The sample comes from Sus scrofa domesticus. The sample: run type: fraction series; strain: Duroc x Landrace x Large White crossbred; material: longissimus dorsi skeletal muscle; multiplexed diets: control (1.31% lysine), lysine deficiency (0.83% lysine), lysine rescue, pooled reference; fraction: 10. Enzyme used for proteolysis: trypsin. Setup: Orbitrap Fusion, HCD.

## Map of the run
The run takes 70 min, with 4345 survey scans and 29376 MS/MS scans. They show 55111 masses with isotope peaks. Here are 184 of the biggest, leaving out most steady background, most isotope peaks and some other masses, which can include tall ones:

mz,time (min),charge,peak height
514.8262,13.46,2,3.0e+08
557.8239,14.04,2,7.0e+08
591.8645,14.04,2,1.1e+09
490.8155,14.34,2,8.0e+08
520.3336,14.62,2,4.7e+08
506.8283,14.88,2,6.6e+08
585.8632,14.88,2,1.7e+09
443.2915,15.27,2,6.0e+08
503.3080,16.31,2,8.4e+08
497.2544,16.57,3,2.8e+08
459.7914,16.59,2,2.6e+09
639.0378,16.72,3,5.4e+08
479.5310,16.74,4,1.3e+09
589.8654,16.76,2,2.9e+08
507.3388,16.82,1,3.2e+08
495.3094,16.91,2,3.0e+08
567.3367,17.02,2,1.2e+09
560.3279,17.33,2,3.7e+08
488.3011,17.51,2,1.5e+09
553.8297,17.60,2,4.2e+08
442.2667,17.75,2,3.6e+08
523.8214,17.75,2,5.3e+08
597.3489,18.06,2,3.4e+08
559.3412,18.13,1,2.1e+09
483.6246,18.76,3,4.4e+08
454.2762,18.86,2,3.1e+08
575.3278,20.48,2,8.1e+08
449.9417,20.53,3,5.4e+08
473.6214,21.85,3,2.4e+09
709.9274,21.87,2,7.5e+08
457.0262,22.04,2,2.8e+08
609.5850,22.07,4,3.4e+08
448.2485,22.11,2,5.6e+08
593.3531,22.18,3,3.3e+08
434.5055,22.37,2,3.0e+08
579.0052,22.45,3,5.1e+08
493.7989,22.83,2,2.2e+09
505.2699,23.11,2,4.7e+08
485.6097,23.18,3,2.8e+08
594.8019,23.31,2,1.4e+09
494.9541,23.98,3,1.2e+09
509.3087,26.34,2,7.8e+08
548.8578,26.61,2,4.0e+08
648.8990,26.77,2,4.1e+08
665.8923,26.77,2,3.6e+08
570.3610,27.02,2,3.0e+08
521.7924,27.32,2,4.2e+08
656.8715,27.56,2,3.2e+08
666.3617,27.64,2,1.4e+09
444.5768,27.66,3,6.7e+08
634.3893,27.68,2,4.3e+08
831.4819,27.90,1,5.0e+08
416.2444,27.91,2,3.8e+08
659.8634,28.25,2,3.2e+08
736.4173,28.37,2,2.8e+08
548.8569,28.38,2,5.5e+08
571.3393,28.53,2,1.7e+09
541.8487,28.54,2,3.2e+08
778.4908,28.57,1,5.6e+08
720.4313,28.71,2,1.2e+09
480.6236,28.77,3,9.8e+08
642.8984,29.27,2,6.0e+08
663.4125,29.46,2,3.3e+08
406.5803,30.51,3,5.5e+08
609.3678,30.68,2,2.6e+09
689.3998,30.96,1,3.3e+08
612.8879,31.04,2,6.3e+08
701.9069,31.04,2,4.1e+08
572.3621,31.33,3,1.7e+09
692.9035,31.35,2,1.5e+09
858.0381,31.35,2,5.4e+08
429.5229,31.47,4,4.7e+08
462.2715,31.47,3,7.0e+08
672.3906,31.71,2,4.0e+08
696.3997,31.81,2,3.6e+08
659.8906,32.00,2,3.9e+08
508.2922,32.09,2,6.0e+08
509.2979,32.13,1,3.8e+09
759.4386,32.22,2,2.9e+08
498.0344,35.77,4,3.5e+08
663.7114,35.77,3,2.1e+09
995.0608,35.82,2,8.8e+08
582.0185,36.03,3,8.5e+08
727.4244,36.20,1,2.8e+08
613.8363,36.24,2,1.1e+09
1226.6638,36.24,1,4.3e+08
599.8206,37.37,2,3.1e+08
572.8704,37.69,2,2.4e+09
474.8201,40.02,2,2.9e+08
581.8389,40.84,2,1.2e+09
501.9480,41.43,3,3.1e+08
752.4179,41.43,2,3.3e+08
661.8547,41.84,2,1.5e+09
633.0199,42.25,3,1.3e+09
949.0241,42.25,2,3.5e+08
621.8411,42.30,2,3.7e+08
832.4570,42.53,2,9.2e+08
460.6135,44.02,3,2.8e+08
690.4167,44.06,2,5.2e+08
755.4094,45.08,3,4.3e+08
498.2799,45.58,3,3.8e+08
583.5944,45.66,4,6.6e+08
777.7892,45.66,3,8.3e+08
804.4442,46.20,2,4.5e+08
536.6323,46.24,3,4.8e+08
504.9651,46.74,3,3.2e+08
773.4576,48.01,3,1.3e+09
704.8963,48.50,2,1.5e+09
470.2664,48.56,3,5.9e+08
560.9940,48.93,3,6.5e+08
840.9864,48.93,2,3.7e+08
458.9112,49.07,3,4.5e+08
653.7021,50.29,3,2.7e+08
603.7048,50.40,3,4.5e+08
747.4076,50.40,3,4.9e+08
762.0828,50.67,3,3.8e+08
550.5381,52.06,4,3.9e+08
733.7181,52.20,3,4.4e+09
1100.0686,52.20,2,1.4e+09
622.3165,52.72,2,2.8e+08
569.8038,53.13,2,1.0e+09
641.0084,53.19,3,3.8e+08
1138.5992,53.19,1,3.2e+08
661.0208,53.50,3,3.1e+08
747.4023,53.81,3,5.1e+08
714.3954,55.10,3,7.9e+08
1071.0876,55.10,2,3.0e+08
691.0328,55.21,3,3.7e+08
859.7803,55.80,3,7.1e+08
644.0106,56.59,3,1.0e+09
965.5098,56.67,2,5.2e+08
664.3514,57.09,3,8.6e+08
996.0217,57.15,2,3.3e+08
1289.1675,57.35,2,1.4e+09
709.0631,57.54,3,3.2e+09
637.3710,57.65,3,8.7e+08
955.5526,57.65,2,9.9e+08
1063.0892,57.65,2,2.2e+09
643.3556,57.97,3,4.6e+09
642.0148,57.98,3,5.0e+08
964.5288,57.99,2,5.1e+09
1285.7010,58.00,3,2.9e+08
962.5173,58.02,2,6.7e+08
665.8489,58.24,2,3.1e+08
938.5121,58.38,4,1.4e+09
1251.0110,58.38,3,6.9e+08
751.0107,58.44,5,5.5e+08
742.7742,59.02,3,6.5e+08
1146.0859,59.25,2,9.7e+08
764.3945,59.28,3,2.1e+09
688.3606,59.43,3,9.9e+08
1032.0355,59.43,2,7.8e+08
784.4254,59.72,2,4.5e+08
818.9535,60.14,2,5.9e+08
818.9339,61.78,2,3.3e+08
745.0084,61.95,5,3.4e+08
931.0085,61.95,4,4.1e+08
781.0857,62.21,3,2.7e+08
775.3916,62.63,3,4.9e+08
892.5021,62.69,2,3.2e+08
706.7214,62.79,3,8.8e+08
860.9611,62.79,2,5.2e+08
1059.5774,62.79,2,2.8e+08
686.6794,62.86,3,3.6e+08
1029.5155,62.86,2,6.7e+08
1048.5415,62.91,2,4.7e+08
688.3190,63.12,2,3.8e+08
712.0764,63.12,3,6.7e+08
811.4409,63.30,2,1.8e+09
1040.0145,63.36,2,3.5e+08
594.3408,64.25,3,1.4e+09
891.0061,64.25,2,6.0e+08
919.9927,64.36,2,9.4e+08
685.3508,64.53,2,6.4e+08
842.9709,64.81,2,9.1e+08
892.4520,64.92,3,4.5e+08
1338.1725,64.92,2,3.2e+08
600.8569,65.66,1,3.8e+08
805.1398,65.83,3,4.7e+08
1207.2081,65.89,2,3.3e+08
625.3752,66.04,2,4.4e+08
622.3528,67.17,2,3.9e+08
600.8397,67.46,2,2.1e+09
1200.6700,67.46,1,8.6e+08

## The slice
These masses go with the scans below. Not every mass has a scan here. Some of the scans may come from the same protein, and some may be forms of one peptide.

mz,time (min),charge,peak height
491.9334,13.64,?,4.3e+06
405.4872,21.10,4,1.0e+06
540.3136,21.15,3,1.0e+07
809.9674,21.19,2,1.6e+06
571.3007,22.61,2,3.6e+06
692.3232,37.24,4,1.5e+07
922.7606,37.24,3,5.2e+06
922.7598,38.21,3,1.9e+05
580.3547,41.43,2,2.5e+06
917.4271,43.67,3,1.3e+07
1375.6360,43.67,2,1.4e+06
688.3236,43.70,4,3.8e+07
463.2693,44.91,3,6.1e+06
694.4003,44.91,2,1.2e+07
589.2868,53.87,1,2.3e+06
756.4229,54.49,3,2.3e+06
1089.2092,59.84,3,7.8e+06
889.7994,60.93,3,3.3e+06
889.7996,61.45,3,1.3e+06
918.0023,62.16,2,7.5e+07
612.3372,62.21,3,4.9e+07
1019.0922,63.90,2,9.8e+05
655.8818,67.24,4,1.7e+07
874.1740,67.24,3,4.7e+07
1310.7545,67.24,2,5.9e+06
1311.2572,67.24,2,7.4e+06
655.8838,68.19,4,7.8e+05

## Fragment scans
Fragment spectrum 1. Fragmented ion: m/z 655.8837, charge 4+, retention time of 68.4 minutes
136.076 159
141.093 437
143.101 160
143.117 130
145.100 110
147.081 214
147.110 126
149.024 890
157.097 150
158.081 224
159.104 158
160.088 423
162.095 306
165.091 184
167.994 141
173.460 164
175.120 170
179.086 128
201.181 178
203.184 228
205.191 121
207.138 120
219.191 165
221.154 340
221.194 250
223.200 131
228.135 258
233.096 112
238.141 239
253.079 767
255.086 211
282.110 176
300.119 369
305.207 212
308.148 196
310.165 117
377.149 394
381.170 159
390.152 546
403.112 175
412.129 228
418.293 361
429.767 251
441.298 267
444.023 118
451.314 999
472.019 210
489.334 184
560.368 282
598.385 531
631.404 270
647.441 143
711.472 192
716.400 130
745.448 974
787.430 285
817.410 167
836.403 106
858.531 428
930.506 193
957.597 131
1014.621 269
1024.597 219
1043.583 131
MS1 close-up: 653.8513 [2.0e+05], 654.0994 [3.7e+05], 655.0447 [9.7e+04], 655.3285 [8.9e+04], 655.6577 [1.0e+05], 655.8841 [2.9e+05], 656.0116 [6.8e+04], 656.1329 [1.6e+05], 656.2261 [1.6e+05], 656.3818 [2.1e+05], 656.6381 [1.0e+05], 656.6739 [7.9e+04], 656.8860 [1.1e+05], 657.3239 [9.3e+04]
Putative peptide: [iTRAQ8plex]-IAAANLVGIGLPSDPSELFK[iTRAQ8plex]
Confidence: confident, 99%
Protein: Myomesin 2 (MYOM2, A0A8D1E6J6)
Explained peaks: 451.314 (y1), 745.448 (b5), 598.385 (y2), 858.531 (b6), 300.119 (internal PSD), 418.293 (b1), 560.368 (b3), 631.404 (b4), 1014.621 (b8), 228.135 (internal GIG), 1024.597 (y6), 711.472 (y3), 489.334 (b2), 957.597 (b7)

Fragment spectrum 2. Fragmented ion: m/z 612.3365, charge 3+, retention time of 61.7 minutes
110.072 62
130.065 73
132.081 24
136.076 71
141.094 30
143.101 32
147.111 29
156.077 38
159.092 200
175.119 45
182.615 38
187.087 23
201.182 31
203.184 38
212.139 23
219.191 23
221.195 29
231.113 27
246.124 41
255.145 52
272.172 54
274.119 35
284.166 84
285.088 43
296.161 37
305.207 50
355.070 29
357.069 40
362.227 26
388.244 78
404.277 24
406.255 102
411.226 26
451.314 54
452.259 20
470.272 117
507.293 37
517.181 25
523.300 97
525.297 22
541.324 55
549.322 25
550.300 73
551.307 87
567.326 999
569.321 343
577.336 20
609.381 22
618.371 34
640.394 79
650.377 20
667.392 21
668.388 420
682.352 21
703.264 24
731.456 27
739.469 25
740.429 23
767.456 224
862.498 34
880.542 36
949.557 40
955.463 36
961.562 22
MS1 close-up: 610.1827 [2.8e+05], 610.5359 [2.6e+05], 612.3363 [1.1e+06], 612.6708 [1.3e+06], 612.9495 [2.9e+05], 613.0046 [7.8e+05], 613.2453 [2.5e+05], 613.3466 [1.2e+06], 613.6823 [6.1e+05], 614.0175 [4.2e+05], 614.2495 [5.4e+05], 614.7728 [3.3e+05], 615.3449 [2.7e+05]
Putative peptide: [iTRAQ8plex]-TYVVLSWDPPTPR
Confidence: confident, 99%
Protein: Myomesin 2 (MYOM2, A0A8D1E6J6)
Explained peaks: 567.326 (y5), 668.388 (b3), 569.321 (b2), 767.456 (b4), 159.092 (Imm-W), 470.272 (y4), 406.255 (b1), 551.307 (b2-H2O), 284.166 (y5^2), 640.394 (a3), 550.300 (y5-NH3), 136.076 (Imm-Y), 541.324 (a2), 272.172 (y2), 255.145 (y2-NH3), 175.119 (y1), 246.124 (internal SW-CO), 949.557 (b6-H2O), 296.161 (internal PPT), 955.463 (y8), 880.542 (b5), 274.119 (internal SW), 549.322 (y5-H2O), 739.469 (a4), 682.352 (y6), 452.259 (y4-H2O), 650.377 (b3-H2O)

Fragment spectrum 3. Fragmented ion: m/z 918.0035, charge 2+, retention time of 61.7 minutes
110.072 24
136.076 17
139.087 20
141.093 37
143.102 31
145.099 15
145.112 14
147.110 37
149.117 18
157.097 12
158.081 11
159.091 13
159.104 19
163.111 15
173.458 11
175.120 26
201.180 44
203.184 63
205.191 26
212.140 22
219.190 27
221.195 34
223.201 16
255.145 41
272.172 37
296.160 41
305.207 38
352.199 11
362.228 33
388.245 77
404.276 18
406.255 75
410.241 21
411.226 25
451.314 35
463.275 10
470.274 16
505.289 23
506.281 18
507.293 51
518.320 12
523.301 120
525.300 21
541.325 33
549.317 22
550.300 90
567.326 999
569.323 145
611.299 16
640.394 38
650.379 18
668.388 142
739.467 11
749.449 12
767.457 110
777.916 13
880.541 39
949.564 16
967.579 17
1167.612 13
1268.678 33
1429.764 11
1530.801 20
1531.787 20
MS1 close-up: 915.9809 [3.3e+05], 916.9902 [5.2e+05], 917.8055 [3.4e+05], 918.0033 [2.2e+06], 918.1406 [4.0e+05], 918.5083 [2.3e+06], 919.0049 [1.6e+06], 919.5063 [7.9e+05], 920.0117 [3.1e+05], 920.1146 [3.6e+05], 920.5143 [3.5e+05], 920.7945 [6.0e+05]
Same neutral mass as scan 2, at another charge and at about the same time. Recurring here: that scan's b2, b3, b4, b5, y1, y2, y4 and y5.
Putative peptide: [iTRAQ8plex]-TYVVLSWDPPTPR
Confidence: confident, 99%
Protein: Myomesin 2 (MYOM2, A0A8D1E6J6)
Explained peaks: 567.326 (y5), 569.323 (b2), 668.388 (b3), 767.457 (b4), 550.300 (y5-NH3), 406.255 (b1), 255.145 (y2-NH3), 296.160 (internal PPT), 880.541 (b5), 640.394 (a3), 272.172 (y2), 1268.678 (b8), 541.325 (a2), 175.120 (y1), 549.317 (y5-H2O), 650.379 (b3-H2O), 136.076 (Imm-Y), 967.579 (b6), 470.274 (y4), 949.564 (b6-H2O), 1167.612 (y10), 159.091 (Imm-W), 749.449 (b4-H2O), 739.467 (a4), 1429.764 (y12)

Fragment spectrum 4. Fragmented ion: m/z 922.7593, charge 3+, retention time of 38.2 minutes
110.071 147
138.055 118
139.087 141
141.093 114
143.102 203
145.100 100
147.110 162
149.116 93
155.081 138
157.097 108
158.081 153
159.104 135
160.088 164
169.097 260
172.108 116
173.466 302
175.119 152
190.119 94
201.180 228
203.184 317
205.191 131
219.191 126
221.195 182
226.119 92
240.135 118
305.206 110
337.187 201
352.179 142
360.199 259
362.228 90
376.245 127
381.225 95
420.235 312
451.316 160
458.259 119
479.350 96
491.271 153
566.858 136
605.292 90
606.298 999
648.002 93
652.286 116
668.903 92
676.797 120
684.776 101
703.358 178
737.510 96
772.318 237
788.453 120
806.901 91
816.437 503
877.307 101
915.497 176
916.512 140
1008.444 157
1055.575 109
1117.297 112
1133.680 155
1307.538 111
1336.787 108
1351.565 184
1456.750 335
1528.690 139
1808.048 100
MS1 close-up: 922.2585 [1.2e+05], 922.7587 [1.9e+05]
Putative peptide: [iTRAQ8plex]-DADPLVM[Oxidation]GAPGAPMDVHC[Carbamidomethyl]HDANR
Confidence: fairly confident, 90%
Other possibilities: [iTRAQ8plex]-DADPLVMGAPGAPM[Oxidation]DVHC[Carbamidomethyl]HDANR (doubtful, 10%)
Protein: Myomesin 2 (MYOM2, A0A8D1E6J6)
Explained peaks for the first candidate: 606.298 (b3), 816.437 (b5), 420.235 (b1), 360.199 (y3), 772.318 (y6), 1351.565 (y11), 703.358 (b4), 915.497 (b6), 1008.444 (y8), 491.271 (b2), 175.119 (y1), 110.071 (Imm-H), 226.119 (internal GAP)

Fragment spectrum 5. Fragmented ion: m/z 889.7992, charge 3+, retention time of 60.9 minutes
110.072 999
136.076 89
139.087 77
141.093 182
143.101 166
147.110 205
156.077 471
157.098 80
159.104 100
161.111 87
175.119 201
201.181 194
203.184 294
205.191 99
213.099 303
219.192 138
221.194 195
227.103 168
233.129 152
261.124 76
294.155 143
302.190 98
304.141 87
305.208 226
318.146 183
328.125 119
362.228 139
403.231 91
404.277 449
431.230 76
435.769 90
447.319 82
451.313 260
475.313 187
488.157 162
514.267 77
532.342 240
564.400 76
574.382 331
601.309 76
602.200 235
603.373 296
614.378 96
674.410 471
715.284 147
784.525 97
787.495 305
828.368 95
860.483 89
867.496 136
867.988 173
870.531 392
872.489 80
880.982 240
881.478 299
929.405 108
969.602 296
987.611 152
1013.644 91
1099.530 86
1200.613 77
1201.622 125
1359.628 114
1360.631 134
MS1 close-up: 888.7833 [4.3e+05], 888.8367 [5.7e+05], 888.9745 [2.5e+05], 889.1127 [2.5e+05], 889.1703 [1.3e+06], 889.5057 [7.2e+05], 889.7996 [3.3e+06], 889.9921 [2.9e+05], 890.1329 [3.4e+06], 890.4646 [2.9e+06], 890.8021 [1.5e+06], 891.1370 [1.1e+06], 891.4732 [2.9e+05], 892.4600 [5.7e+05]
Putative peptide: [iTRAQ8plex]-VQAALTVPSHPYGITLLNC[Carbamidomethyl]DGH
Confidence: confident, 99%
Protein: Myomesin 2 (MYOM2, A0A8D1E6J6)
Explained peaks: 110.072 (Imm-H), 156.077 (y1), 674.410 (b4), 404.277 (b1), 870.531 (b6-H2O), 787.495 (b5), 213.099 (y2), 603.373 (b3), 969.602 (b7-H2O), 532.342 (b2), 602.200 (y5), 318.146 (internal PYG), 488.157 (y4), 233.129 (internal PY-CO), 987.611 (b7), 715.284 (y6), 1360.631 (y12 iso1), 328.125 (y3), 1359.628 (y12), 929.405 (y8), 828.368 (y7), 136.076 (Imm-Y), 1099.530 (y10), 261.124 (internal PY), 431.230 (internal PYGI)

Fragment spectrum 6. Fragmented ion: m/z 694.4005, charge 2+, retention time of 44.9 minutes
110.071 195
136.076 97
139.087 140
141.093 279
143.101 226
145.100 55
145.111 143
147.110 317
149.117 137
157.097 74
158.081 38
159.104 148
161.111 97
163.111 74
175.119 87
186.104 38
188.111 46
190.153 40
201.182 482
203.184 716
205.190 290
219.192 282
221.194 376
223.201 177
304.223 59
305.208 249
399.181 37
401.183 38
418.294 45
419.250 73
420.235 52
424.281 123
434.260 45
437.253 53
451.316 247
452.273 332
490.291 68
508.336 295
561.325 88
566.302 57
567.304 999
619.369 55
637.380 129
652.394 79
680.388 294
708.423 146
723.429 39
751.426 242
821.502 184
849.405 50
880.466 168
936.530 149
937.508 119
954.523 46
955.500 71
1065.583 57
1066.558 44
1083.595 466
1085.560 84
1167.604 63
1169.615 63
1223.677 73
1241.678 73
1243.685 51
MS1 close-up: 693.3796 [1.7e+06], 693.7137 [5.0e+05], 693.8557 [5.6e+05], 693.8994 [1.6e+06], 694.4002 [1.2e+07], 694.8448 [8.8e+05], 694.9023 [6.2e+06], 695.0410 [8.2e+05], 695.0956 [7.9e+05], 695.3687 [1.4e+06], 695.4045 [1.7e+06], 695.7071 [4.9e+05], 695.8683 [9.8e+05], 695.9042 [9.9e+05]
Putative peptide: [iTRAQ8plex]-FDLAEGK[iTRAQ8plex]
Confidence: confident, 99%
Protein: Myomesin 2 (MYOM2, A0A8D1E6J6)
Explained peaks: 567.304 (b2), 452.273 (b1), 508.336 (y2), 680.388 (b3), 451.316 (y1), 751.426 (b4), 821.502 (y5), 880.466 (b5), 936.530 (y6), 708.423 (y4), 637.380 (y3), 424.281 (a1), 652.394 (a3), 619.369 (y3-H2O), 723.429 (a4)

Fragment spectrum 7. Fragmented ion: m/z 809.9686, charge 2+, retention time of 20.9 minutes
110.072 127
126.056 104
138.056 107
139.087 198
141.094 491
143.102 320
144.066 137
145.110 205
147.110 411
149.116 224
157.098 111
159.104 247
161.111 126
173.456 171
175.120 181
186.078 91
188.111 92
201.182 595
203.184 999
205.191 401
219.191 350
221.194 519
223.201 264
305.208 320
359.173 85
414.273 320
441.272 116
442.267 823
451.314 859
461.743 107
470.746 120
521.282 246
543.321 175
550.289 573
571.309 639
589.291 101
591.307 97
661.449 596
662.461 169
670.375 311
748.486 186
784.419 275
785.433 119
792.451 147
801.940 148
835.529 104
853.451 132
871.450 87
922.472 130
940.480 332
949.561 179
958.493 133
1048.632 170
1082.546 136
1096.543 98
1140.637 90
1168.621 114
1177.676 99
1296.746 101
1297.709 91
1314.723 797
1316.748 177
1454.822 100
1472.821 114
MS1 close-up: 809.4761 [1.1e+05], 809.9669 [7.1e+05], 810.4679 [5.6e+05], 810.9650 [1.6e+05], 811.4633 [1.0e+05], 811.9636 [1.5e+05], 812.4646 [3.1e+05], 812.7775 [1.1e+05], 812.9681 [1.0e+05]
Putative peptide: [iTRAQ8plex]-HEVNSSPLK[iTRAQ8plex]
Confidence: confident, 99%
Protein: Myomesin 2 (MYOM2, A0A8D1E6J6)
Explained peaks: 451.314 (y1), 442.267 (b1), 571.309 (b2), 661.449 (y3), 940.480 (b6-H2O), 414.273 (a1), 305.208 (intact tag), 670.375 (b3), 784.419 (b4), 748.486 (y4), 949.561 (y6), 543.321 (a2), 1048.632 (y7), 958.493 (b6), 853.451 (b5-H2O), 110.072 (Imm-H), 470.746 (b6-H2O^2), 1168.621 (b8), 835.529 (y5), 1177.676 (y8), 871.450 (b5)

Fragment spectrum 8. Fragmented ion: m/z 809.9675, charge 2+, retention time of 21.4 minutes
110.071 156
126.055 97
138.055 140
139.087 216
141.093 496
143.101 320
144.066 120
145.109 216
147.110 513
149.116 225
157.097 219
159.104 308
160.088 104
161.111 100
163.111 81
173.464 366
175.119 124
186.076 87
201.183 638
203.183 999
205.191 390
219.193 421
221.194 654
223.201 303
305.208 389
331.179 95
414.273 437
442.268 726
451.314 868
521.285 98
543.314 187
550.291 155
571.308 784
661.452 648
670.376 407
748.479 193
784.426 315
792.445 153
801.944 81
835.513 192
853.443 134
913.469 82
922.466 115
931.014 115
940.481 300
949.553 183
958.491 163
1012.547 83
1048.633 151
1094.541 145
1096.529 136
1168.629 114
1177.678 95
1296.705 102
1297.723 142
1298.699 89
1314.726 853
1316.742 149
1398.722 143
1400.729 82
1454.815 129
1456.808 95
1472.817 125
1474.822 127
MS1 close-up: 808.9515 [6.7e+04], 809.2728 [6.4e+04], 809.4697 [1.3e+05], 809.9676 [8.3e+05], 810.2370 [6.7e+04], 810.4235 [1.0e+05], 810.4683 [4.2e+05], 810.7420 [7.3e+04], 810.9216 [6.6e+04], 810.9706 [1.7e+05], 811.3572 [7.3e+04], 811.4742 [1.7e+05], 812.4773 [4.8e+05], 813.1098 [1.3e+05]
Same precursor as scan 7 and at about the same time. The peaks in common include that scan's b8, y1, y3, y4, y5, y6, y7 and y8.
Putative peptide: [iTRAQ8plex]-HEVNSSPLK[iTRAQ8plex]
Confidence: confident, 99%
Protein: Myomesin 2 (MYOM2, A0A8D1E6J6)
Explained peaks: 451.314 (y1), 571.308 (b2), 442.268 (b1), 661.452 (y3), 414.273 (a1), 670.376 (b3), 784.426 (b4), 940.481 (b6-H2O), 748.479 (y4), 835.513 (y5), 543.314 (a2), 949.553 (y6), 958.491 (b6), 110.071 (Imm-H), 1048.633 (y7), 853.443 (b5-H2O), 1168.629 (b8), 1177.678 (y8)

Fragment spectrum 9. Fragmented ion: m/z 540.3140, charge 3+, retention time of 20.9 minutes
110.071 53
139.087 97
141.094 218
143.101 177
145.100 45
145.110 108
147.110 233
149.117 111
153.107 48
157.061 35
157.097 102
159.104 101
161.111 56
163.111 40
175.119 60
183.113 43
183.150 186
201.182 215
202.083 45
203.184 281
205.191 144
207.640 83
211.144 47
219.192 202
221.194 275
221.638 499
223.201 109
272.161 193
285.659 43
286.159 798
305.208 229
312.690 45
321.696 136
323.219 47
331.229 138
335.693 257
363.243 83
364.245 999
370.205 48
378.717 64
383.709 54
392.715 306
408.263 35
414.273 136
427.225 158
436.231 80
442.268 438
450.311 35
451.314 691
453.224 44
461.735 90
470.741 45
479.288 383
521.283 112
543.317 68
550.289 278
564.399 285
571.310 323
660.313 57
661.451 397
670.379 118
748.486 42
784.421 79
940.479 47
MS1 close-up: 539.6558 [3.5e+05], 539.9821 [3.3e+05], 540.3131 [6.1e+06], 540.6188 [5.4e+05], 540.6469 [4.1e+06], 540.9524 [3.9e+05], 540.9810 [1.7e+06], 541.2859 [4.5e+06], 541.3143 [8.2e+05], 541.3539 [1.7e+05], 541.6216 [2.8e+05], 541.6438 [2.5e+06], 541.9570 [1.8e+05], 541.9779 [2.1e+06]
Same neutral mass as scan 8, in a different charge state and at about the same time. Shared peaks include that scan's b1, b2, b3, b4, y1, y3 and y4.
Putative peptide: [iTRAQ8plex]-HEVNSSPLK[iTRAQ8plex]
Confidence: confident, 99%
Protein: Myomesin 2 (MYOM2, A0A8D1E6J6)
Explained peaks: 286.159 (b2^2), 451.314 (y1), 221.638 (b1^2), 442.268 (b1), 661.451 (y3), 571.310 (b2), 392.715 (b4^2), 564.399 (y2), 335.693 (b3^2), 305.208 (intact tag), 183.150 (internal PL-CO), 427.225 (b5-H2O^2), 331.229 (y3^2), 414.273 (a1), 670.379 (b3), 436.231 (b5^2), 784.421 (b4), 543.317 (a2), 383.709 (b4-H2O^2), 110.071 (Imm-H), 940.479 (b6-H2O), 211.144 (internal PL), 202.083 (internal NS), 470.741 (b6-H2O^2), 748.486 (y4)

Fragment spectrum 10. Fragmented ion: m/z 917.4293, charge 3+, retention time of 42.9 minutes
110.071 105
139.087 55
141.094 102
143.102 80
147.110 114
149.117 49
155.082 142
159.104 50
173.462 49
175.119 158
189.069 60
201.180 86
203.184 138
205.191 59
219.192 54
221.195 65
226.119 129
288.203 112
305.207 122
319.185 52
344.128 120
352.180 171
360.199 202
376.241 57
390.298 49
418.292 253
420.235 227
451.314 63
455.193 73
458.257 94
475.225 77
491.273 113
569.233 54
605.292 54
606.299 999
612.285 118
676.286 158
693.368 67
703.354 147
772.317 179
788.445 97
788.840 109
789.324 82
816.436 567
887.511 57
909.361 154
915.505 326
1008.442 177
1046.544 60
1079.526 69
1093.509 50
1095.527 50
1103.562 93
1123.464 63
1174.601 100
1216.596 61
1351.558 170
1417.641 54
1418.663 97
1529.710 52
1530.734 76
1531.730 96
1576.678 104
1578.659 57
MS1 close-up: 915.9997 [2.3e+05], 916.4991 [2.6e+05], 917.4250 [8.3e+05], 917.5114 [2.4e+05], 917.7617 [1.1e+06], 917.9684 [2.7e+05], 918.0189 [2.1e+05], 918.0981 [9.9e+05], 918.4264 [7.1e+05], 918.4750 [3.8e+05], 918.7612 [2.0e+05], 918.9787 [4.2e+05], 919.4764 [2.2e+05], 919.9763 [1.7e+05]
Compared with scan 4, the neutral mass is about 15.99 Da lighter. The peaks in common include that scan's b4, b5, b6, y1, y3, y6, y8 and y11.
Putative peptide: [iTRAQ8plex]-DADPLVMGAPGAPMDVHC[Carbamidomethyl]HDANR
Confidence: confident, 99%
Protein: Myomesin 2 (MYOM2, A0A8D1E6J6)
Explained peaks: 606.299 (b3), 816.436 (b5), 915.505 (b6), 420.235 (b1), 360.199 (y3), 772.317 (y6), 1008.442 (y8), 1351.558 (y11), 676.286 (y11^2), 175.119 (y1), 909.361 (y7), 703.354 (b4), 155.082 (internal PG), 226.119 (internal GAP), 344.128 (internal PMD), 612.285 (y5), 491.273 (b2), 788.840 (y14^2), 110.071 (Imm-H), 1576.678 (y14), 1174.601 (b9), 788.445 (a5), 1103.562 (b8), 475.225 (y4), 455.193 (y7^2), 1123.464 (y9), 1046.544 (b7), 189.069 (internal MG), 887.511 (a6), 569.233 (internal PGAPMD)

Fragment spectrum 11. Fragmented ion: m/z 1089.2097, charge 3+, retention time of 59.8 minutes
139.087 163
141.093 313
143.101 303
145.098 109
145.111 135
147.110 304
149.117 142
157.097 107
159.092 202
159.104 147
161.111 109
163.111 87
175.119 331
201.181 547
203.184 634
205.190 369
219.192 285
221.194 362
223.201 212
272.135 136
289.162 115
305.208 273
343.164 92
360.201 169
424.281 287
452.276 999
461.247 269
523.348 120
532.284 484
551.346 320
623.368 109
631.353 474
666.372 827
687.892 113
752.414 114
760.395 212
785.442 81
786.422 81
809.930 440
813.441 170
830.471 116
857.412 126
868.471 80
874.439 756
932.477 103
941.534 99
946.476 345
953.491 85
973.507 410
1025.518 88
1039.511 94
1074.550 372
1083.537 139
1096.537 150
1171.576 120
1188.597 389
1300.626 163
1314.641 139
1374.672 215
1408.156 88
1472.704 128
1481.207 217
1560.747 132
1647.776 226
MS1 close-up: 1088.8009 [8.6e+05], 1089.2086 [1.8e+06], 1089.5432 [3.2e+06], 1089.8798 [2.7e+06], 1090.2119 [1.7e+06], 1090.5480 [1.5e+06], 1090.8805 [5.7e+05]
Putative peptide: [iTRAQ8plex]-FVDFK[iTRAQ8plex]EEDSGEWNTVNEVATANR
Confidence: confident, 99%
Protein: Myomesin 2 (MYOM2, A0A8D1E6J6)
Explained peaks: 452.276 (b1), 666.372 (b3), 874.439 (y8), 532.284 (y5), 631.353 (y6), 809.930 (b8^2), 973.507 (y9), 1188.597 (y11), 1074.550 (y10), 946.476 (b11^2), 175.119 (y1), 551.346 (b2), 424.281 (a1), 461.247 (y4), 1647.776 (y15), 1374.672 (y12), 760.395 (y7), 159.092 (Imm-W), 813.441 (b4), 360.201 (y3), 1300.626 (y20^2), 1096.537 (b13^2), 1083.537 (p-NH3^3), 272.135 (y2-NH3), 1560.747 (y14), 857.412 (y8-NH3), 1171.576 (y11-NH3), 523.348 (a2), 289.162 (y2), 752.414 (b7^2), 687.892 (b6^2), 623.368 (b5^2), 1039.511 (b12^2)

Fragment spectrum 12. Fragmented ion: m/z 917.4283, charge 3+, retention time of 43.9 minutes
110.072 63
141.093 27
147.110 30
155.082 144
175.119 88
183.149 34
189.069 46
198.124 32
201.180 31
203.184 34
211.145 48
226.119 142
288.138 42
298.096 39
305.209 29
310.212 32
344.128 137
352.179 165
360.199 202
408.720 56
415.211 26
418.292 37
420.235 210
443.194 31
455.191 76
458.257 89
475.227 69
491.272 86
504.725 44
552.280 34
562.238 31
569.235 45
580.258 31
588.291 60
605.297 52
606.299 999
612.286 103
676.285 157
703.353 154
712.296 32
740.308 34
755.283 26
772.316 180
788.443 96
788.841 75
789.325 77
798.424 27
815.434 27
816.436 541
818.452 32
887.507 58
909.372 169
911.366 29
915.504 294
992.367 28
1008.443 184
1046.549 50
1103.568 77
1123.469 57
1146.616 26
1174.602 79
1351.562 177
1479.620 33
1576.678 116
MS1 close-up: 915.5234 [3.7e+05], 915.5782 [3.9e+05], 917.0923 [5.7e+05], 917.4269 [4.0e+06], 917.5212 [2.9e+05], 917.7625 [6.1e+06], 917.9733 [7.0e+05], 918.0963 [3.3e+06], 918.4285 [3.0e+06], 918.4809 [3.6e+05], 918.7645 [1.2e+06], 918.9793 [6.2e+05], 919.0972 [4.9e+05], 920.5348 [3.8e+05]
Same precursor as scan 10. Recurring here: that scan's y7, y7^2, y8, y9, y11, y11^2, y14 and y14^2.
Putative peptide: [iTRAQ8plex]-DADPLVMGAPGAPMDVHC[Carbamidomethyl]HDANR
Confidence: confident, 99%
Protein: Myomesin 2 (MYOM2, A0A8D1E6J6)
Explained peaks: 606.299 (b3), 816.436 (b5), 915.504 (b6), 420.235 (b1), 360.199 (y3), 1008.443 (y8), 772.316 (y6), 1351.562 (y11), 909.372 (y7), 676.285 (y11^2), 703.353 (b4), 155.082 (internal PG), 226.119 (internal GAP), 344.128 (internal PMD), 1576.678 (y14), 612.286 (y5), 788.443 (a5), 175.119 (y1), 491.272 (b2), 1174.602 (b9), 1103.568 (b8), 455.191 (y7^2), 788.841 (y14^2), 475.227 (y4), 110.072 (Imm-H), 588.291 (b3-H2O), 1123.469 (y9), 1046.549 (b7), 211.145 (internal PL), 189.069 (internal MG), 569.235 (internal PGAPMD), 504.725 (y8^2), 288.138 (internal VMG), 298.096 (internal HC[Carbamidomethyl]), 183.149 (internal PL-CO), 740.308 (y13^2), 1479.620 (y13), 310.212 (internal PLV), 443.194 (internal PMDV), 580.258 (internal PMDVH), 562.238 (y9^2), 798.424 (b5-H2O), 755.283 (y6-NH3), 1146.616 (a9)

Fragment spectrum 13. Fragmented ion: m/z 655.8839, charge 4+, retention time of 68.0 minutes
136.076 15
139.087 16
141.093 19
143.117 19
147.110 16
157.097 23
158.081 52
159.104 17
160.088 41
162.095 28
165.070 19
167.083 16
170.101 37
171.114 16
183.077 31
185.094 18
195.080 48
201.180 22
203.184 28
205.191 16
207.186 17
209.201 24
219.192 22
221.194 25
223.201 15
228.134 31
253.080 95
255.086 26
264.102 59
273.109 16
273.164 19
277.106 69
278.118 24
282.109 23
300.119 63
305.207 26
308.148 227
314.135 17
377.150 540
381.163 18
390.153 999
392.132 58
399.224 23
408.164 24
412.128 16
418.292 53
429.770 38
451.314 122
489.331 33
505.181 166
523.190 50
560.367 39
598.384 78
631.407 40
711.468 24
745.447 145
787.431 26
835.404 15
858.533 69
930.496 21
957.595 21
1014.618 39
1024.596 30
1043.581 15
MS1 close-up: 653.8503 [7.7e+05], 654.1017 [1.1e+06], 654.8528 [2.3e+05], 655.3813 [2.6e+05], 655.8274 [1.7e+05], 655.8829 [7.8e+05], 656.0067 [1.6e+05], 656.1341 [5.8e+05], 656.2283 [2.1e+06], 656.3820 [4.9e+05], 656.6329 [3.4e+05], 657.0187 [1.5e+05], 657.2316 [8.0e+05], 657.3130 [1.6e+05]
Same precursor as scan 1 and at about the same time. The peaks in common include that scan's b5, b6, b7, b8, y1, y2, y3 and y6.
Putative peptide: [iTRAQ8plex]-IAAANLVGIGLPSDPSELFK[iTRAQ8plex]
Confidence: confident, 99%
Protein: Myomesin 2 (MYOM2, A0A8D1E6J6)
Explained peaks: 745.447 (b5), 451.314 (y1), 598.384 (y2), 858.533 (b6), 418.292 (b1), 631.407 (b4), 560.367 (b3), 1014.618 (b8), 489.331 (b2), 1024.596 (y6), 711.468 (y3), 957.595 (b7)

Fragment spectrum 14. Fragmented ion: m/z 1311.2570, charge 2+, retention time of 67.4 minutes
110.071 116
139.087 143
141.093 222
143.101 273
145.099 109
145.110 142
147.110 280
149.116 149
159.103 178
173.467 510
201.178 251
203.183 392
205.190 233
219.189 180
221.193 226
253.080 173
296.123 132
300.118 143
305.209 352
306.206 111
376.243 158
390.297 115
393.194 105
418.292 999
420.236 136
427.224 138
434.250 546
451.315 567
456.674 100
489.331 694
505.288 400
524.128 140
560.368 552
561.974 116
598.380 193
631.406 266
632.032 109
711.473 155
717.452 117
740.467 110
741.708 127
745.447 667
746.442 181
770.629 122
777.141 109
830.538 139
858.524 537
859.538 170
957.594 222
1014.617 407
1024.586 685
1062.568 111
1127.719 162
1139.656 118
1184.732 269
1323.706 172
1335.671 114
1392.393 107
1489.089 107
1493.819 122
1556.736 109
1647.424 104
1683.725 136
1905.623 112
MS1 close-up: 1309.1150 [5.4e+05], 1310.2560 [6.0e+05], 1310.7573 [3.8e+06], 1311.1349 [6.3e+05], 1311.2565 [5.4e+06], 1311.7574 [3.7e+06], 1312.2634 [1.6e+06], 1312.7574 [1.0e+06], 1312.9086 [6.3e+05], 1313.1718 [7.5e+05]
Putative peptide: [iTRAQ8plex]-IAAANLVGIGLPSDPSELFK[iTRAQ8plex] isolated at M+1
Confidence: confident, 99%
Protein: Myomesin 2 (MYOM2, A0A8D1E6J6)
Explained peaks: 418.292 (b1), 489.331 (b2), 1024.586 (y6), 745.447 (b5), 451.315 (y1), 560.368 (b3), 858.524 (b6), 1014.617 (b8), 305.209 (intact tag), 1184.732 (b10), 631.406 (b4), 957.594 (b7), 598.380 (y2), 1323.706 (y9), 1127.719 (b9), 711.473 (y3), 300.118 (internal PSD), 830.538 (a6), 1493.819 (y11), 717.452 (a5), 390.297 (a1)

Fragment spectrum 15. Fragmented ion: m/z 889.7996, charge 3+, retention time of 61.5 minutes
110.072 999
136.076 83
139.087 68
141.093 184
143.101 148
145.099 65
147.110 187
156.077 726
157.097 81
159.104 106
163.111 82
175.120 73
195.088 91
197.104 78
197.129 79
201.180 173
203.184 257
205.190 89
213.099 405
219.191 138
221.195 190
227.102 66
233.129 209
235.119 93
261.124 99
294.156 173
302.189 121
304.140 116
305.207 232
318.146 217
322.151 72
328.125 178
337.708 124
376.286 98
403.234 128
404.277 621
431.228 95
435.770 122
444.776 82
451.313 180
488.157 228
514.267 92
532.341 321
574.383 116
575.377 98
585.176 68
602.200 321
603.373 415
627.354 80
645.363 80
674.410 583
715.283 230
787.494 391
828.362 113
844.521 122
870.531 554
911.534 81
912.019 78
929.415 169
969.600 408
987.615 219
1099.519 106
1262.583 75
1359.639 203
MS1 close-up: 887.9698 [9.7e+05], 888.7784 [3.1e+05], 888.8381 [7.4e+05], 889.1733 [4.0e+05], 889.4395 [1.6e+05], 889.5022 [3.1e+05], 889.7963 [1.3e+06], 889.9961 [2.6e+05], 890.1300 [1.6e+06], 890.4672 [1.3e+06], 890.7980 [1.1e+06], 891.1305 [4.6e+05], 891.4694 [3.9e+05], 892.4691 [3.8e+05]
Same precursor as scan 5. Shared peaks include that scan's y3, y4, y5, y6, y7, y8, y10 and y12.
Putative peptide: [iTRAQ8plex]-VQAALTVPSHPYGITLLNC[Carbamidomethyl]DGH
Confidence: confident, 99%
Protein: Myomesin 2 (MYOM2, A0A8D1E6J6)
Explained peaks: 110.072 (Imm-H), 156.077 (y1), 404.277 (b1), 674.410 (b4), 870.531 (b6-H2O), 603.373 (b3), 969.600 (b7-H2O), 213.099 (y2), 787.494 (b5), 532.341 (b2), 602.200 (y5), 715.283 (y6), 488.157 (y4), 987.615 (b7), 318.146 (internal PYG), 233.129 (internal PY-CO), 1359.639 (y12), 328.125 (y3), 929.415 (y8), 304.140 (internal PSH-H2O), 828.362 (y7), 1099.519 (y10), 261.124 (internal PY), 575.377 (a3), 376.286 (a1), 431.228 (internal PYGI), 235.119 (internal HP), 195.088 (y2-H2O), 136.076 (Imm-Y), 645.363 (internal PYGITL), 197.129 (internal VP), 1262.583 (y11), 322.151 (internal PSH), 585.176 (y5-NH3)

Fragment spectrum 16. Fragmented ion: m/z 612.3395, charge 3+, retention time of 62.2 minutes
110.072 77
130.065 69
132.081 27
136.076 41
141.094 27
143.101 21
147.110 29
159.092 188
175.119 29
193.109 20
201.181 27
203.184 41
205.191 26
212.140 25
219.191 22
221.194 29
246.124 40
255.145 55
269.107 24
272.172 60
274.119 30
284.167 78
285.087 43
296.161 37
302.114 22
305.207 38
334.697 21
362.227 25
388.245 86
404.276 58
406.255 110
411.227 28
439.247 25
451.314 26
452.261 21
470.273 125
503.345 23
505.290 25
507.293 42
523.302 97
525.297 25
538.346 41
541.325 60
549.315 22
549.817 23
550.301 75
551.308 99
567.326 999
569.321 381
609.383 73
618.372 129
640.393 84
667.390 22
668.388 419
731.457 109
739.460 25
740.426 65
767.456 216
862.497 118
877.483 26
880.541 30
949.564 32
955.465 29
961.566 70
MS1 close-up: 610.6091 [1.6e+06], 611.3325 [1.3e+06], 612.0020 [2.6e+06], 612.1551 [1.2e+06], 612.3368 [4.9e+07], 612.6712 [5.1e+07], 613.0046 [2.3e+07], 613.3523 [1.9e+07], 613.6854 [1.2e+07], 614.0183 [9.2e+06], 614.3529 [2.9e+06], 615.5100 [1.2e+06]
The same neutral mass as scan 3, at another charge and at about the same time. Shared peaks include that scan's b2, b3, b4, b5, y1, y2, y4 and y5.
Putative peptide: [iTRAQ8plex]-TYVVLSWDPPTPR
Confidence: confident, 99%
Protein: Myomesin 2 (MYOM2, A0A8D1E6J6)
Explained peaks: 567.326 (y5), 668.388 (b3), 569.321 (b2), 767.456 (b4), 159.092 (Imm-W), 470.273 (y4), 640.393 (a3), 284.167 (y5^2), 550.301 (y5-NH3), 272.172 (y2), 541.325 (a2), 255.145 (y2-NH3), 136.076 (Imm-Y), 246.124 (internal SW-CO), 296.161 (internal PPT), 949.564 (b6-H2O), 880.541 (b5), 274.119 (internal SW), 955.465 (y8), 175.119 (y1), 549.315 (y5-H2O), 302.114 (internal WD), 452.261 (y4-H2O)

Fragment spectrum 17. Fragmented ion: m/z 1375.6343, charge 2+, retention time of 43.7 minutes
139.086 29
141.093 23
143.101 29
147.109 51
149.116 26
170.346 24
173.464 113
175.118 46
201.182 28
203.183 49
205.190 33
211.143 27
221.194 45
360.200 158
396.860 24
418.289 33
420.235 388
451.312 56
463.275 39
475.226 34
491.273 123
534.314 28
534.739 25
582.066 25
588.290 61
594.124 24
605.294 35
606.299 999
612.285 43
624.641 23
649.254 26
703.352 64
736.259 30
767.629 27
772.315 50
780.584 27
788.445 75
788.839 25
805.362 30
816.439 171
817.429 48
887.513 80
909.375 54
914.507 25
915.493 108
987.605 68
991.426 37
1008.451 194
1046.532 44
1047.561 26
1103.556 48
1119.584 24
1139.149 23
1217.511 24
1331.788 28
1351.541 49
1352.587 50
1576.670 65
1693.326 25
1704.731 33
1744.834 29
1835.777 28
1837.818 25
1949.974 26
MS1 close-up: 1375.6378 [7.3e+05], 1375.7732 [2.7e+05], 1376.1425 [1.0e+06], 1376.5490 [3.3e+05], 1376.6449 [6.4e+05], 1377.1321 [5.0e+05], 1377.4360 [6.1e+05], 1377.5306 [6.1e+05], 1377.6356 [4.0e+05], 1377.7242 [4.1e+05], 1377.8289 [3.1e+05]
Same neutral mass as scan 12, in a different charge state and at about the same time. Shared peaks include scan 12's y4, y5, y6, y7, y8, y11, y14 and y14^2.
Putative peptide: [iTRAQ8plex]-DADPLVMGAPGAPMDVHC[Carbamidomethyl]HDANR
Confidence: confident, 99%
Protein: Myomesin 2 (MYOM2, A0A8D1E6J6)
Explained peaks: 606.299 (b3), 420.235 (b1), 1008.451 (y8), 816.439 (b5), 360.200 (y3), 491.273 (b2), 915.493 (b6), 887.513 (a6), 788.445 (a5), 1576.670 (y14), 703.352 (b4), 588.290 (b3-H2O), 909.375 (y7), 772.315 (y6), 1351.541 (y11), 1103.556 (b8), 175.118 (y1), 1046.532 (b7), 612.285 (y5), 463.275 (a2), 991.426 (y8-NH3), 475.226 (y4), 1704.731 (y16), 1835.777 (y17), 211.143 (internal PL), 788.839 (y14^2)

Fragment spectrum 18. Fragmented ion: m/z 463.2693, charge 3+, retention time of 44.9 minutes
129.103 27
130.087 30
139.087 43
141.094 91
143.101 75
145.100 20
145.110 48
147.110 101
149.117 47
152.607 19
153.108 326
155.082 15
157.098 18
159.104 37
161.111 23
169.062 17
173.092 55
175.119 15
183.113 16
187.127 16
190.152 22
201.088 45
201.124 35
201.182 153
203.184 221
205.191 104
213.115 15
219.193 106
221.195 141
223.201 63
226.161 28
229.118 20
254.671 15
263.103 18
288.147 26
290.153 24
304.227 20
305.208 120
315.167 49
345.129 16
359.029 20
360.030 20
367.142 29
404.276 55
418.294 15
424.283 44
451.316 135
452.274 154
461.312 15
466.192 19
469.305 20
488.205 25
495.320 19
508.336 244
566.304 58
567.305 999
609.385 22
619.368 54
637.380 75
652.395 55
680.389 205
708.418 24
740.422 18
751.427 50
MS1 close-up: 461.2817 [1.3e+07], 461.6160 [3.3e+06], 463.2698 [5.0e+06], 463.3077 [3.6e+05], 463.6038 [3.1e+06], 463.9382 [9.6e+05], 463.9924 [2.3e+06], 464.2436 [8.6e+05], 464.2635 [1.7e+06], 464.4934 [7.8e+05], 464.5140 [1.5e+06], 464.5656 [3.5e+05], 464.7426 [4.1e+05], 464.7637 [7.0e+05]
The same neutral mass as scan 6, at another charge and at about the same time. Recurring here: scan 6's b1, b2, b3, b4, y1, y2, y3 and y4.
Putative peptide: [iTRAQ8plex]-FDLAEGK[iTRAQ8plex]
Confidence: confident, 99%
Protein: Myomesin 2 (MYOM2, A0A8D1E6J6)
Explained peaks: 567.305 (b2), 508.336 (y2), 680.389 (b3), 452.274 (b1), 451.316 (y1), 637.380 (y3), 173.092 (internal AE-CO), 652.395 (a3), 619.368 (y3-H2O), 751.427 (b4), 201.088 (internal AE), 424.283 (a1), 201.124 (internal DL-CO), 226.161 (y1^2), 708.418 (y4), 229.118 (internal DL), 254.671 (y2^2)

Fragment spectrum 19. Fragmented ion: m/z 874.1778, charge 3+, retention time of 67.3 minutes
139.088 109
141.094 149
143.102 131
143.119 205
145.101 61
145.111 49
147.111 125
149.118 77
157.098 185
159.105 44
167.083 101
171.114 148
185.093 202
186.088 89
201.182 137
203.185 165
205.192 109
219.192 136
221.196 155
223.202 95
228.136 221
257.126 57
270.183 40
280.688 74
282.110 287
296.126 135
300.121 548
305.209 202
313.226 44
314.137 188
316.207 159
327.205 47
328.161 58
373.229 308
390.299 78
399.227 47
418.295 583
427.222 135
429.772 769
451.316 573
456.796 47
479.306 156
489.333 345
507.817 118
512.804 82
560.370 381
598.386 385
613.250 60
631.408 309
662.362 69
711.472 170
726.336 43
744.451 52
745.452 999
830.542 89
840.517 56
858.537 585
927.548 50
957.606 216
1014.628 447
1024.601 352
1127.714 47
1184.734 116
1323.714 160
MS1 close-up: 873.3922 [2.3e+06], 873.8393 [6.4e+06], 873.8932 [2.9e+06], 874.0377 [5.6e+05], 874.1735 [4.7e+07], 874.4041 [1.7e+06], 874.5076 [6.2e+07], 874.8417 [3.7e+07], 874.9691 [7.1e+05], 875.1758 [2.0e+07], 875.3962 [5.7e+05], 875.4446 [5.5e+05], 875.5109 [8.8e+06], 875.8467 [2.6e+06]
Same neutral mass as scan 13, in a different charge state. Shared peaks include scan 13's b5, b6, b7, b8, y1, y2, y3 and y6.
Putative peptide: [iTRAQ8plex]-IAAANLVGIGLPSDPSELFK[iTRAQ8plex]
Confidence: confident, 99%
Protein: Myomesin 2 (MYOM2, A0A8D1E6J6)
Explained peaks: 745.452 (b5), 858.537 (b6), 418.295 (b1), 451.316 (y1), 300.121 (internal PSD), 1014.628 (b8), 598.386 (y2), 560.370 (b3), 1024.601 (y6), 489.333 (b2), 631.408 (b4), 282.110 (internal PSD-H2O), 228.136 (internal NL), 957.606 (b7), 143.119 (internal GI-CO), 185.093 (internal PS), 314.137 (internal PSE), 157.098 (internal VG), 711.472 (y3), 1323.714 (y9), 171.114 (internal GI), 427.222 (internal PSEL), 296.126 (internal PSE-H2O), 1184.734 (b10), 167.083 (internal PS-H2O), 186.088 (internal AN), 830.542 (a6), 512.804 (y6^2), 390.299 (a1), 662.362 (y9^2), 613.250 (internal PSDPSE), 328.161 (internal AAAN), 257.126 (internal AAN), 840.517 (y4), 927.548 (y5), 327.205 (internal NLV), 1127.714 (b9), 270.183 (internal LVG)

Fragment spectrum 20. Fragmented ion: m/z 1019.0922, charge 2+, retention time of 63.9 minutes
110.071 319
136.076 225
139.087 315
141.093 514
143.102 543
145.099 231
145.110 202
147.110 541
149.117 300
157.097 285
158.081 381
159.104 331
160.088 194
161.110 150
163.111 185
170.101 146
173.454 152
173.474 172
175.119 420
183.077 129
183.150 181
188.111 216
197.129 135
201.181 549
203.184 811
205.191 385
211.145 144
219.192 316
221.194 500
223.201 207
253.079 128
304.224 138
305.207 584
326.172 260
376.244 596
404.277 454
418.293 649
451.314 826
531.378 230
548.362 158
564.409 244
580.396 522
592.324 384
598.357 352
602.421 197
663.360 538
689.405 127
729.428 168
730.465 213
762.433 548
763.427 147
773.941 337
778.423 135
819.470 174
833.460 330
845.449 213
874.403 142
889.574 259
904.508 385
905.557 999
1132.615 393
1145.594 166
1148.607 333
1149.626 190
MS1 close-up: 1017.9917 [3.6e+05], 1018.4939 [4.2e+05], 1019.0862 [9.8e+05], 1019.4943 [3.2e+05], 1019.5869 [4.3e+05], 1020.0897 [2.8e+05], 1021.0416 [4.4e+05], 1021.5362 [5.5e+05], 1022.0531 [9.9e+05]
Putative peptide: [iTRAQ8plex]-ASEAVAALDP[Oxidation]LDLK[iTRAQ8plex]
Confidence: tentative, 45%
Other possibilities: other (tentative, 55%)
Protein: Myomesin 2 (MYOM2, A0A8D1E6J6), if the peptide is right
Explained peaks: 905.557 (y5), 451.314 (y1), 376.244 (b1), 762.433 (b5), 663.360 (b4), 1132.615 (b9), 904.508 (b7), 592.324 (b3), 833.460 (b6), 564.409 (y2)

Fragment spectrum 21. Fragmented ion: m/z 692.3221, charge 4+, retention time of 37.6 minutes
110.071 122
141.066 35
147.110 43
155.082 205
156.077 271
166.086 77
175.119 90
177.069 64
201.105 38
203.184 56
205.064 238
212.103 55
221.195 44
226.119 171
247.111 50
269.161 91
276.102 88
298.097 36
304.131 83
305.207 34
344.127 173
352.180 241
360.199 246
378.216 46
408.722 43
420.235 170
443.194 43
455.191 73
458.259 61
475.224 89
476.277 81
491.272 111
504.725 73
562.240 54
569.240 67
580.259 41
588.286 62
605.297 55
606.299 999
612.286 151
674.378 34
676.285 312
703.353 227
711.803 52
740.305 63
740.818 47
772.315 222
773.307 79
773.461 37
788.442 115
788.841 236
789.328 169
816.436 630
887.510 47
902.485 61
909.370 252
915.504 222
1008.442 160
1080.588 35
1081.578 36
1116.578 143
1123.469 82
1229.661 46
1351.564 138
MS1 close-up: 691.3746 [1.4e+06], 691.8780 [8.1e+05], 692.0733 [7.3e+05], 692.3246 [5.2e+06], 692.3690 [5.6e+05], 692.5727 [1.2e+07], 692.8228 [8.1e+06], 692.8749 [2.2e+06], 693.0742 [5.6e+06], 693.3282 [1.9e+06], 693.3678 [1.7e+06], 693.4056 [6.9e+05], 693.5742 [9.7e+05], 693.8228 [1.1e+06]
Same neutral mass as scan 4, in a different charge state. Recurring here: scan 4's b4, b5, b6, y1, y3, y6, y8 and y11.
Putative peptide: [iTRAQ8plex]-DADPLVM[Oxidation]GAPGAPMDVHC[Carbamidomethyl]HDANR
Confidence: confident, 99%
Protein: Myomesin 2 (MYOM2, A0A8D1E6J6)
Explained peaks: 606.299 (b3), 816.436 (b5), 676.285 (y11^2), 909.370 (y7), 360.199 (y3), 205.064 (internal M[Oxidation]G), 788.841 (y14^2), 703.353 (b4), 915.504 (b6), 772.315 (y6), 155.082 (internal PG), 344.127 (internal PMD), 226.119 (internal GAP), 420.235 (b1), 1008.442 (y8), 612.286 (y5), 1351.564 (y11), 110.071 (Imm-H), 788.442 (a5), 491.272 (b2), 175.119 (y1), 475.224 (y4), 276.102 (internal M[Oxidation]GA), 304.131 (internal VM[Oxidation]G), 1123.469 (y9), 504.725 (y8^2), 455.191 (y7^2), 569.240 (internal PGAPMD), 177.069 (internal M[Oxidation]G-CO), 740.305 (y13^2), 588.286 (b3-H2O), 562.240 (y9^2), 711.803 (y12^2), 247.111 (internal VM[Oxidation]), 887.510 (a6), 443.194 (internal PMDV), 580.259 (internal PMDVH), 298.097 (internal HC[Carbamidomethyl])

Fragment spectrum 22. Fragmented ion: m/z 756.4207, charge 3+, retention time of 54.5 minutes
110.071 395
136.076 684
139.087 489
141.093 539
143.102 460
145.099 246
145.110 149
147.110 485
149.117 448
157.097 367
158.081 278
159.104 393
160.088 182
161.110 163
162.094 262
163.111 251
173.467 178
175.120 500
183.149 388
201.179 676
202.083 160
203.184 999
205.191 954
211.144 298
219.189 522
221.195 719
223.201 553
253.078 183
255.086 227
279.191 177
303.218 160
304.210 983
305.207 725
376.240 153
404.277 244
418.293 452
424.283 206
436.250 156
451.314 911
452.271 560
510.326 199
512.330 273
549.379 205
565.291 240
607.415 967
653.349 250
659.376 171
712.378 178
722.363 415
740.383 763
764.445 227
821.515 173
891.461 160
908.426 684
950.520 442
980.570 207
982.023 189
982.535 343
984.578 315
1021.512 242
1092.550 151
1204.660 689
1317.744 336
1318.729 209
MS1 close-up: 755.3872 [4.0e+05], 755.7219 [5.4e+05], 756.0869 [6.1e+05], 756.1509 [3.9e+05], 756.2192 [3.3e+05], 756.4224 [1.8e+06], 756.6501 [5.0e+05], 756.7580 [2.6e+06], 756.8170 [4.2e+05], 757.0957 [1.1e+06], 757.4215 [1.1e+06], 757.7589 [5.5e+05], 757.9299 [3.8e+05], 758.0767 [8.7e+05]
Putative peptide: [iTRAQ8plex]-FSGGSPILGYYVDK[iTRAQ8plex]R
Confidence: tentative, 50%
Other possibilities: [iTRAQ8plex]-FSGGSPIIGYYVDK[iTRAQ8plex]R (tentative, 50%)
Protein: Myomesin 2 (MYOM2, A0A8D1E6J6)
Explained peaks for the first candidate: 304.210 (y2^2), 607.415 (y2), 740.383 (b5), 1204.660 (y7), 136.076 (Imm-Y), 175.120 (y1), 950.520 (b7), 1317.744 (y8), 984.578 (y5), 653.349 (b4), 764.445 (y10^2), 424.283 (a1), 821.515 (y4), 659.376 (y8^2), 202.083 (internal SGG)

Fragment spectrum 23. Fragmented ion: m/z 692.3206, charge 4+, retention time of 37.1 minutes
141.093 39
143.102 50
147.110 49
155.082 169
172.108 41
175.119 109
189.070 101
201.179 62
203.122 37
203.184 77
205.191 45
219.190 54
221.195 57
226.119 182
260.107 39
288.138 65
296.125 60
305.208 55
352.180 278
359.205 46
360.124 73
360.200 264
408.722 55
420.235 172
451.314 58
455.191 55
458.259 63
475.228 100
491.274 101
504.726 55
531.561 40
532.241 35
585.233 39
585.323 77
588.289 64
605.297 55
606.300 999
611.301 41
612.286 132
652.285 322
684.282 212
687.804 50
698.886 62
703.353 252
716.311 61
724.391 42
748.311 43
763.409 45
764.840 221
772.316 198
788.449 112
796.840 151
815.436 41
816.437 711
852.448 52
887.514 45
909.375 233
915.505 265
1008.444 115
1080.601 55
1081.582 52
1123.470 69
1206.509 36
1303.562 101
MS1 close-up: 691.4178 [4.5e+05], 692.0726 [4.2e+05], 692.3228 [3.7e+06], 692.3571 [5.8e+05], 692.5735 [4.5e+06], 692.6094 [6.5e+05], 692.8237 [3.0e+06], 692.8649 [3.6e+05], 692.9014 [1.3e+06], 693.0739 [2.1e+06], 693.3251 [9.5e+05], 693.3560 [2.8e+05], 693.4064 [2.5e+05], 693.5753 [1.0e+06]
Same neutral mass as scan 4, at another charge. A modification may sit on another residue here, which would move the fragments between the two sites. Recurring here: scan 4's b3, b4, b5, b6, y1, y3, y6 and y8.
Putative peptide: [iTRAQ8plex]-DADPLVMGAPGAPM[Oxidation]DVHC[Carbamidomethyl]HDANR
Confidence: confident, 99%
Protein: Myomesin 2 (MYOM2, A0A8D1E6J6)
Explained peaks: 606.300 (b3), 816.437 (b5), 652.285 (y11-CH4SO^2), 915.505 (b6), 360.200 (y3), 703.353 (b4), 909.375 (y7), 764.840 (y14-CH4SO^2), 684.282 (y11^2), 772.316 (y6), 226.119 (internal GAP), 420.235 (b1), 155.082 (internal PG), 796.840 (y14^2), 612.286 (y5), 1008.444 (y8), 788.449 (a5), 175.119 (y1), 189.070 (internal MG), 491.274 (b2), 1303.562 (y11-CH4SO), 475.228 (y4), 360.124 (internal PM[Oxidation]D), 1123.470 (y9), 288.138 (internal VMG), 588.289 (b3-H2O), 716.311 (y13-CH4SO^2), 504.726 (y8^2), 455.191 (y7^2), 887.514 (a6), 748.311 (y13^2), 531.561 (y14^3), 260.107 (internal MGA), 585.233 (internal PGAPM[Oxidation]D), 1206.509 (y10-CH4SO)

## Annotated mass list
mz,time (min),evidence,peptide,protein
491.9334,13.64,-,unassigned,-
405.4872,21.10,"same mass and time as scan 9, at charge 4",[iTRAQ8plex]-HEVNSSPLK[iTRAQ8plex],MYOM2
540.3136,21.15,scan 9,[iTRAQ8plex]-HEVNSSPLK[iTRAQ8plex],MYOM2
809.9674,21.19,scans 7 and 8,[iTRAQ8plex]-HEVNSSPLK[iTRAQ8plex],MYOM2
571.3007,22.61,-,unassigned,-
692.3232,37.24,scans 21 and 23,[iTRAQ8plex]-DADPLVM[Oxidation]GAPGAPMDVHC[Carbamidomethyl]HDANR,MYOM2
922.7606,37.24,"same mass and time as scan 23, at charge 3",[iTRAQ8plex]-DADPLVMGAPGAPM[Oxidation]DVHC[Carbamidomethyl]HDANR,MYOM2
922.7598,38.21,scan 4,[iTRAQ8plex]-DADPLVM[Oxidation]GAPGAPMDVHC[Carbamidomethyl]HDANR (site uncertain),MYOM2
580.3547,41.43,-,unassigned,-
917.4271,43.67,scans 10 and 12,[iTRAQ8plex]-DADPLVMGAPGAPMDVHC[Carbamidomethyl]HDANR,MYOM2
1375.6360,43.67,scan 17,[iTRAQ8plex]-DADPLVMGAPGAPMDVHC[Carbamidomethyl]HDANR,MYOM2
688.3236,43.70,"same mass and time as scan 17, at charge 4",[iTRAQ8plex]-DADPLVMGAPGAPMDVHC[Carbamidomethyl]HDANR,MYOM2
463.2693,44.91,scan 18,[iTRAQ8plex]-FDLAEGK[iTRAQ8plex],MYOM2
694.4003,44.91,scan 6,[iTRAQ8plex]-FDLAEGK[iTRAQ8plex],MYOM2
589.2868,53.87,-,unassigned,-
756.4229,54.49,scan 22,[iTRAQ8plex]-FSGGSPILGYYVDK[iTRAQ8plex]R (I or L uncertain),MYOM2
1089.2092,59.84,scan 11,[iTRAQ8plex]-FVDFK[iTRAQ8plex]EEDSGEWNTVNEVATANR,MYOM2
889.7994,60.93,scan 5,[iTRAQ8plex]-VQAALTVPSHPYGITLLNC[Carbamidomethyl]DGH,MYOM2
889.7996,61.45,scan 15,[iTRAQ8plex]-VQAALTVPSHPYGITLLNC[Carbamidomethyl]DGH,MYOM2
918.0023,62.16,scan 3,[iTRAQ8plex]-TYVVLSWDPPTPR,MYOM2
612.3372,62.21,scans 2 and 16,[iTRAQ8plex]-TYVVLSWDPPTPR,MYOM2
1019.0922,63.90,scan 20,[iTRAQ8plex]-ASEAVAALDP[Oxidation]LDLK[iTRAQ8plex] (only a guess),"MYOM2, if the peptide is right"
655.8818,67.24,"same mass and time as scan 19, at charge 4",[iTRAQ8plex]-IAAANLVGIGLPSDPSELFK[iTRAQ8plex],MYOM2
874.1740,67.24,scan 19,[iTRAQ8plex]-IAAANLVGIGLPSDPSELFK[iTRAQ8plex],MYOM2
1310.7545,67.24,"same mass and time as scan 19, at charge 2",[iTRAQ8plex]-IAAANLVGIGLPSDPSELFK[iTRAQ8plex],MYOM2
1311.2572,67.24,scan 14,[iTRAQ8plex]-IAAANLVGIGLPSDPSELFK[iTRAQ8plex] isolated at M+1,MYOM2
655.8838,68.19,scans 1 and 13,[iTRAQ8plex]-IAAANLVGIGLPSDPSELFK[iTRAQ8plex],MYOM2

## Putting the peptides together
- Scans 1, 2, 3, 4, 5, 6, 7, 8, 9, 10, 11, 12, 13, 14, 15, 16, 17, 18, 19, 21, 22 and 23: 8 peptides of Myomesin 2 (MYOM2, A0A8D1E6J6). These scans cover residues 396-418, 547-559, 595-601, 726-747, 758-772, 780-788, 807-826 and 870-892 of its 1484 residues. Scan 20 may belong here too.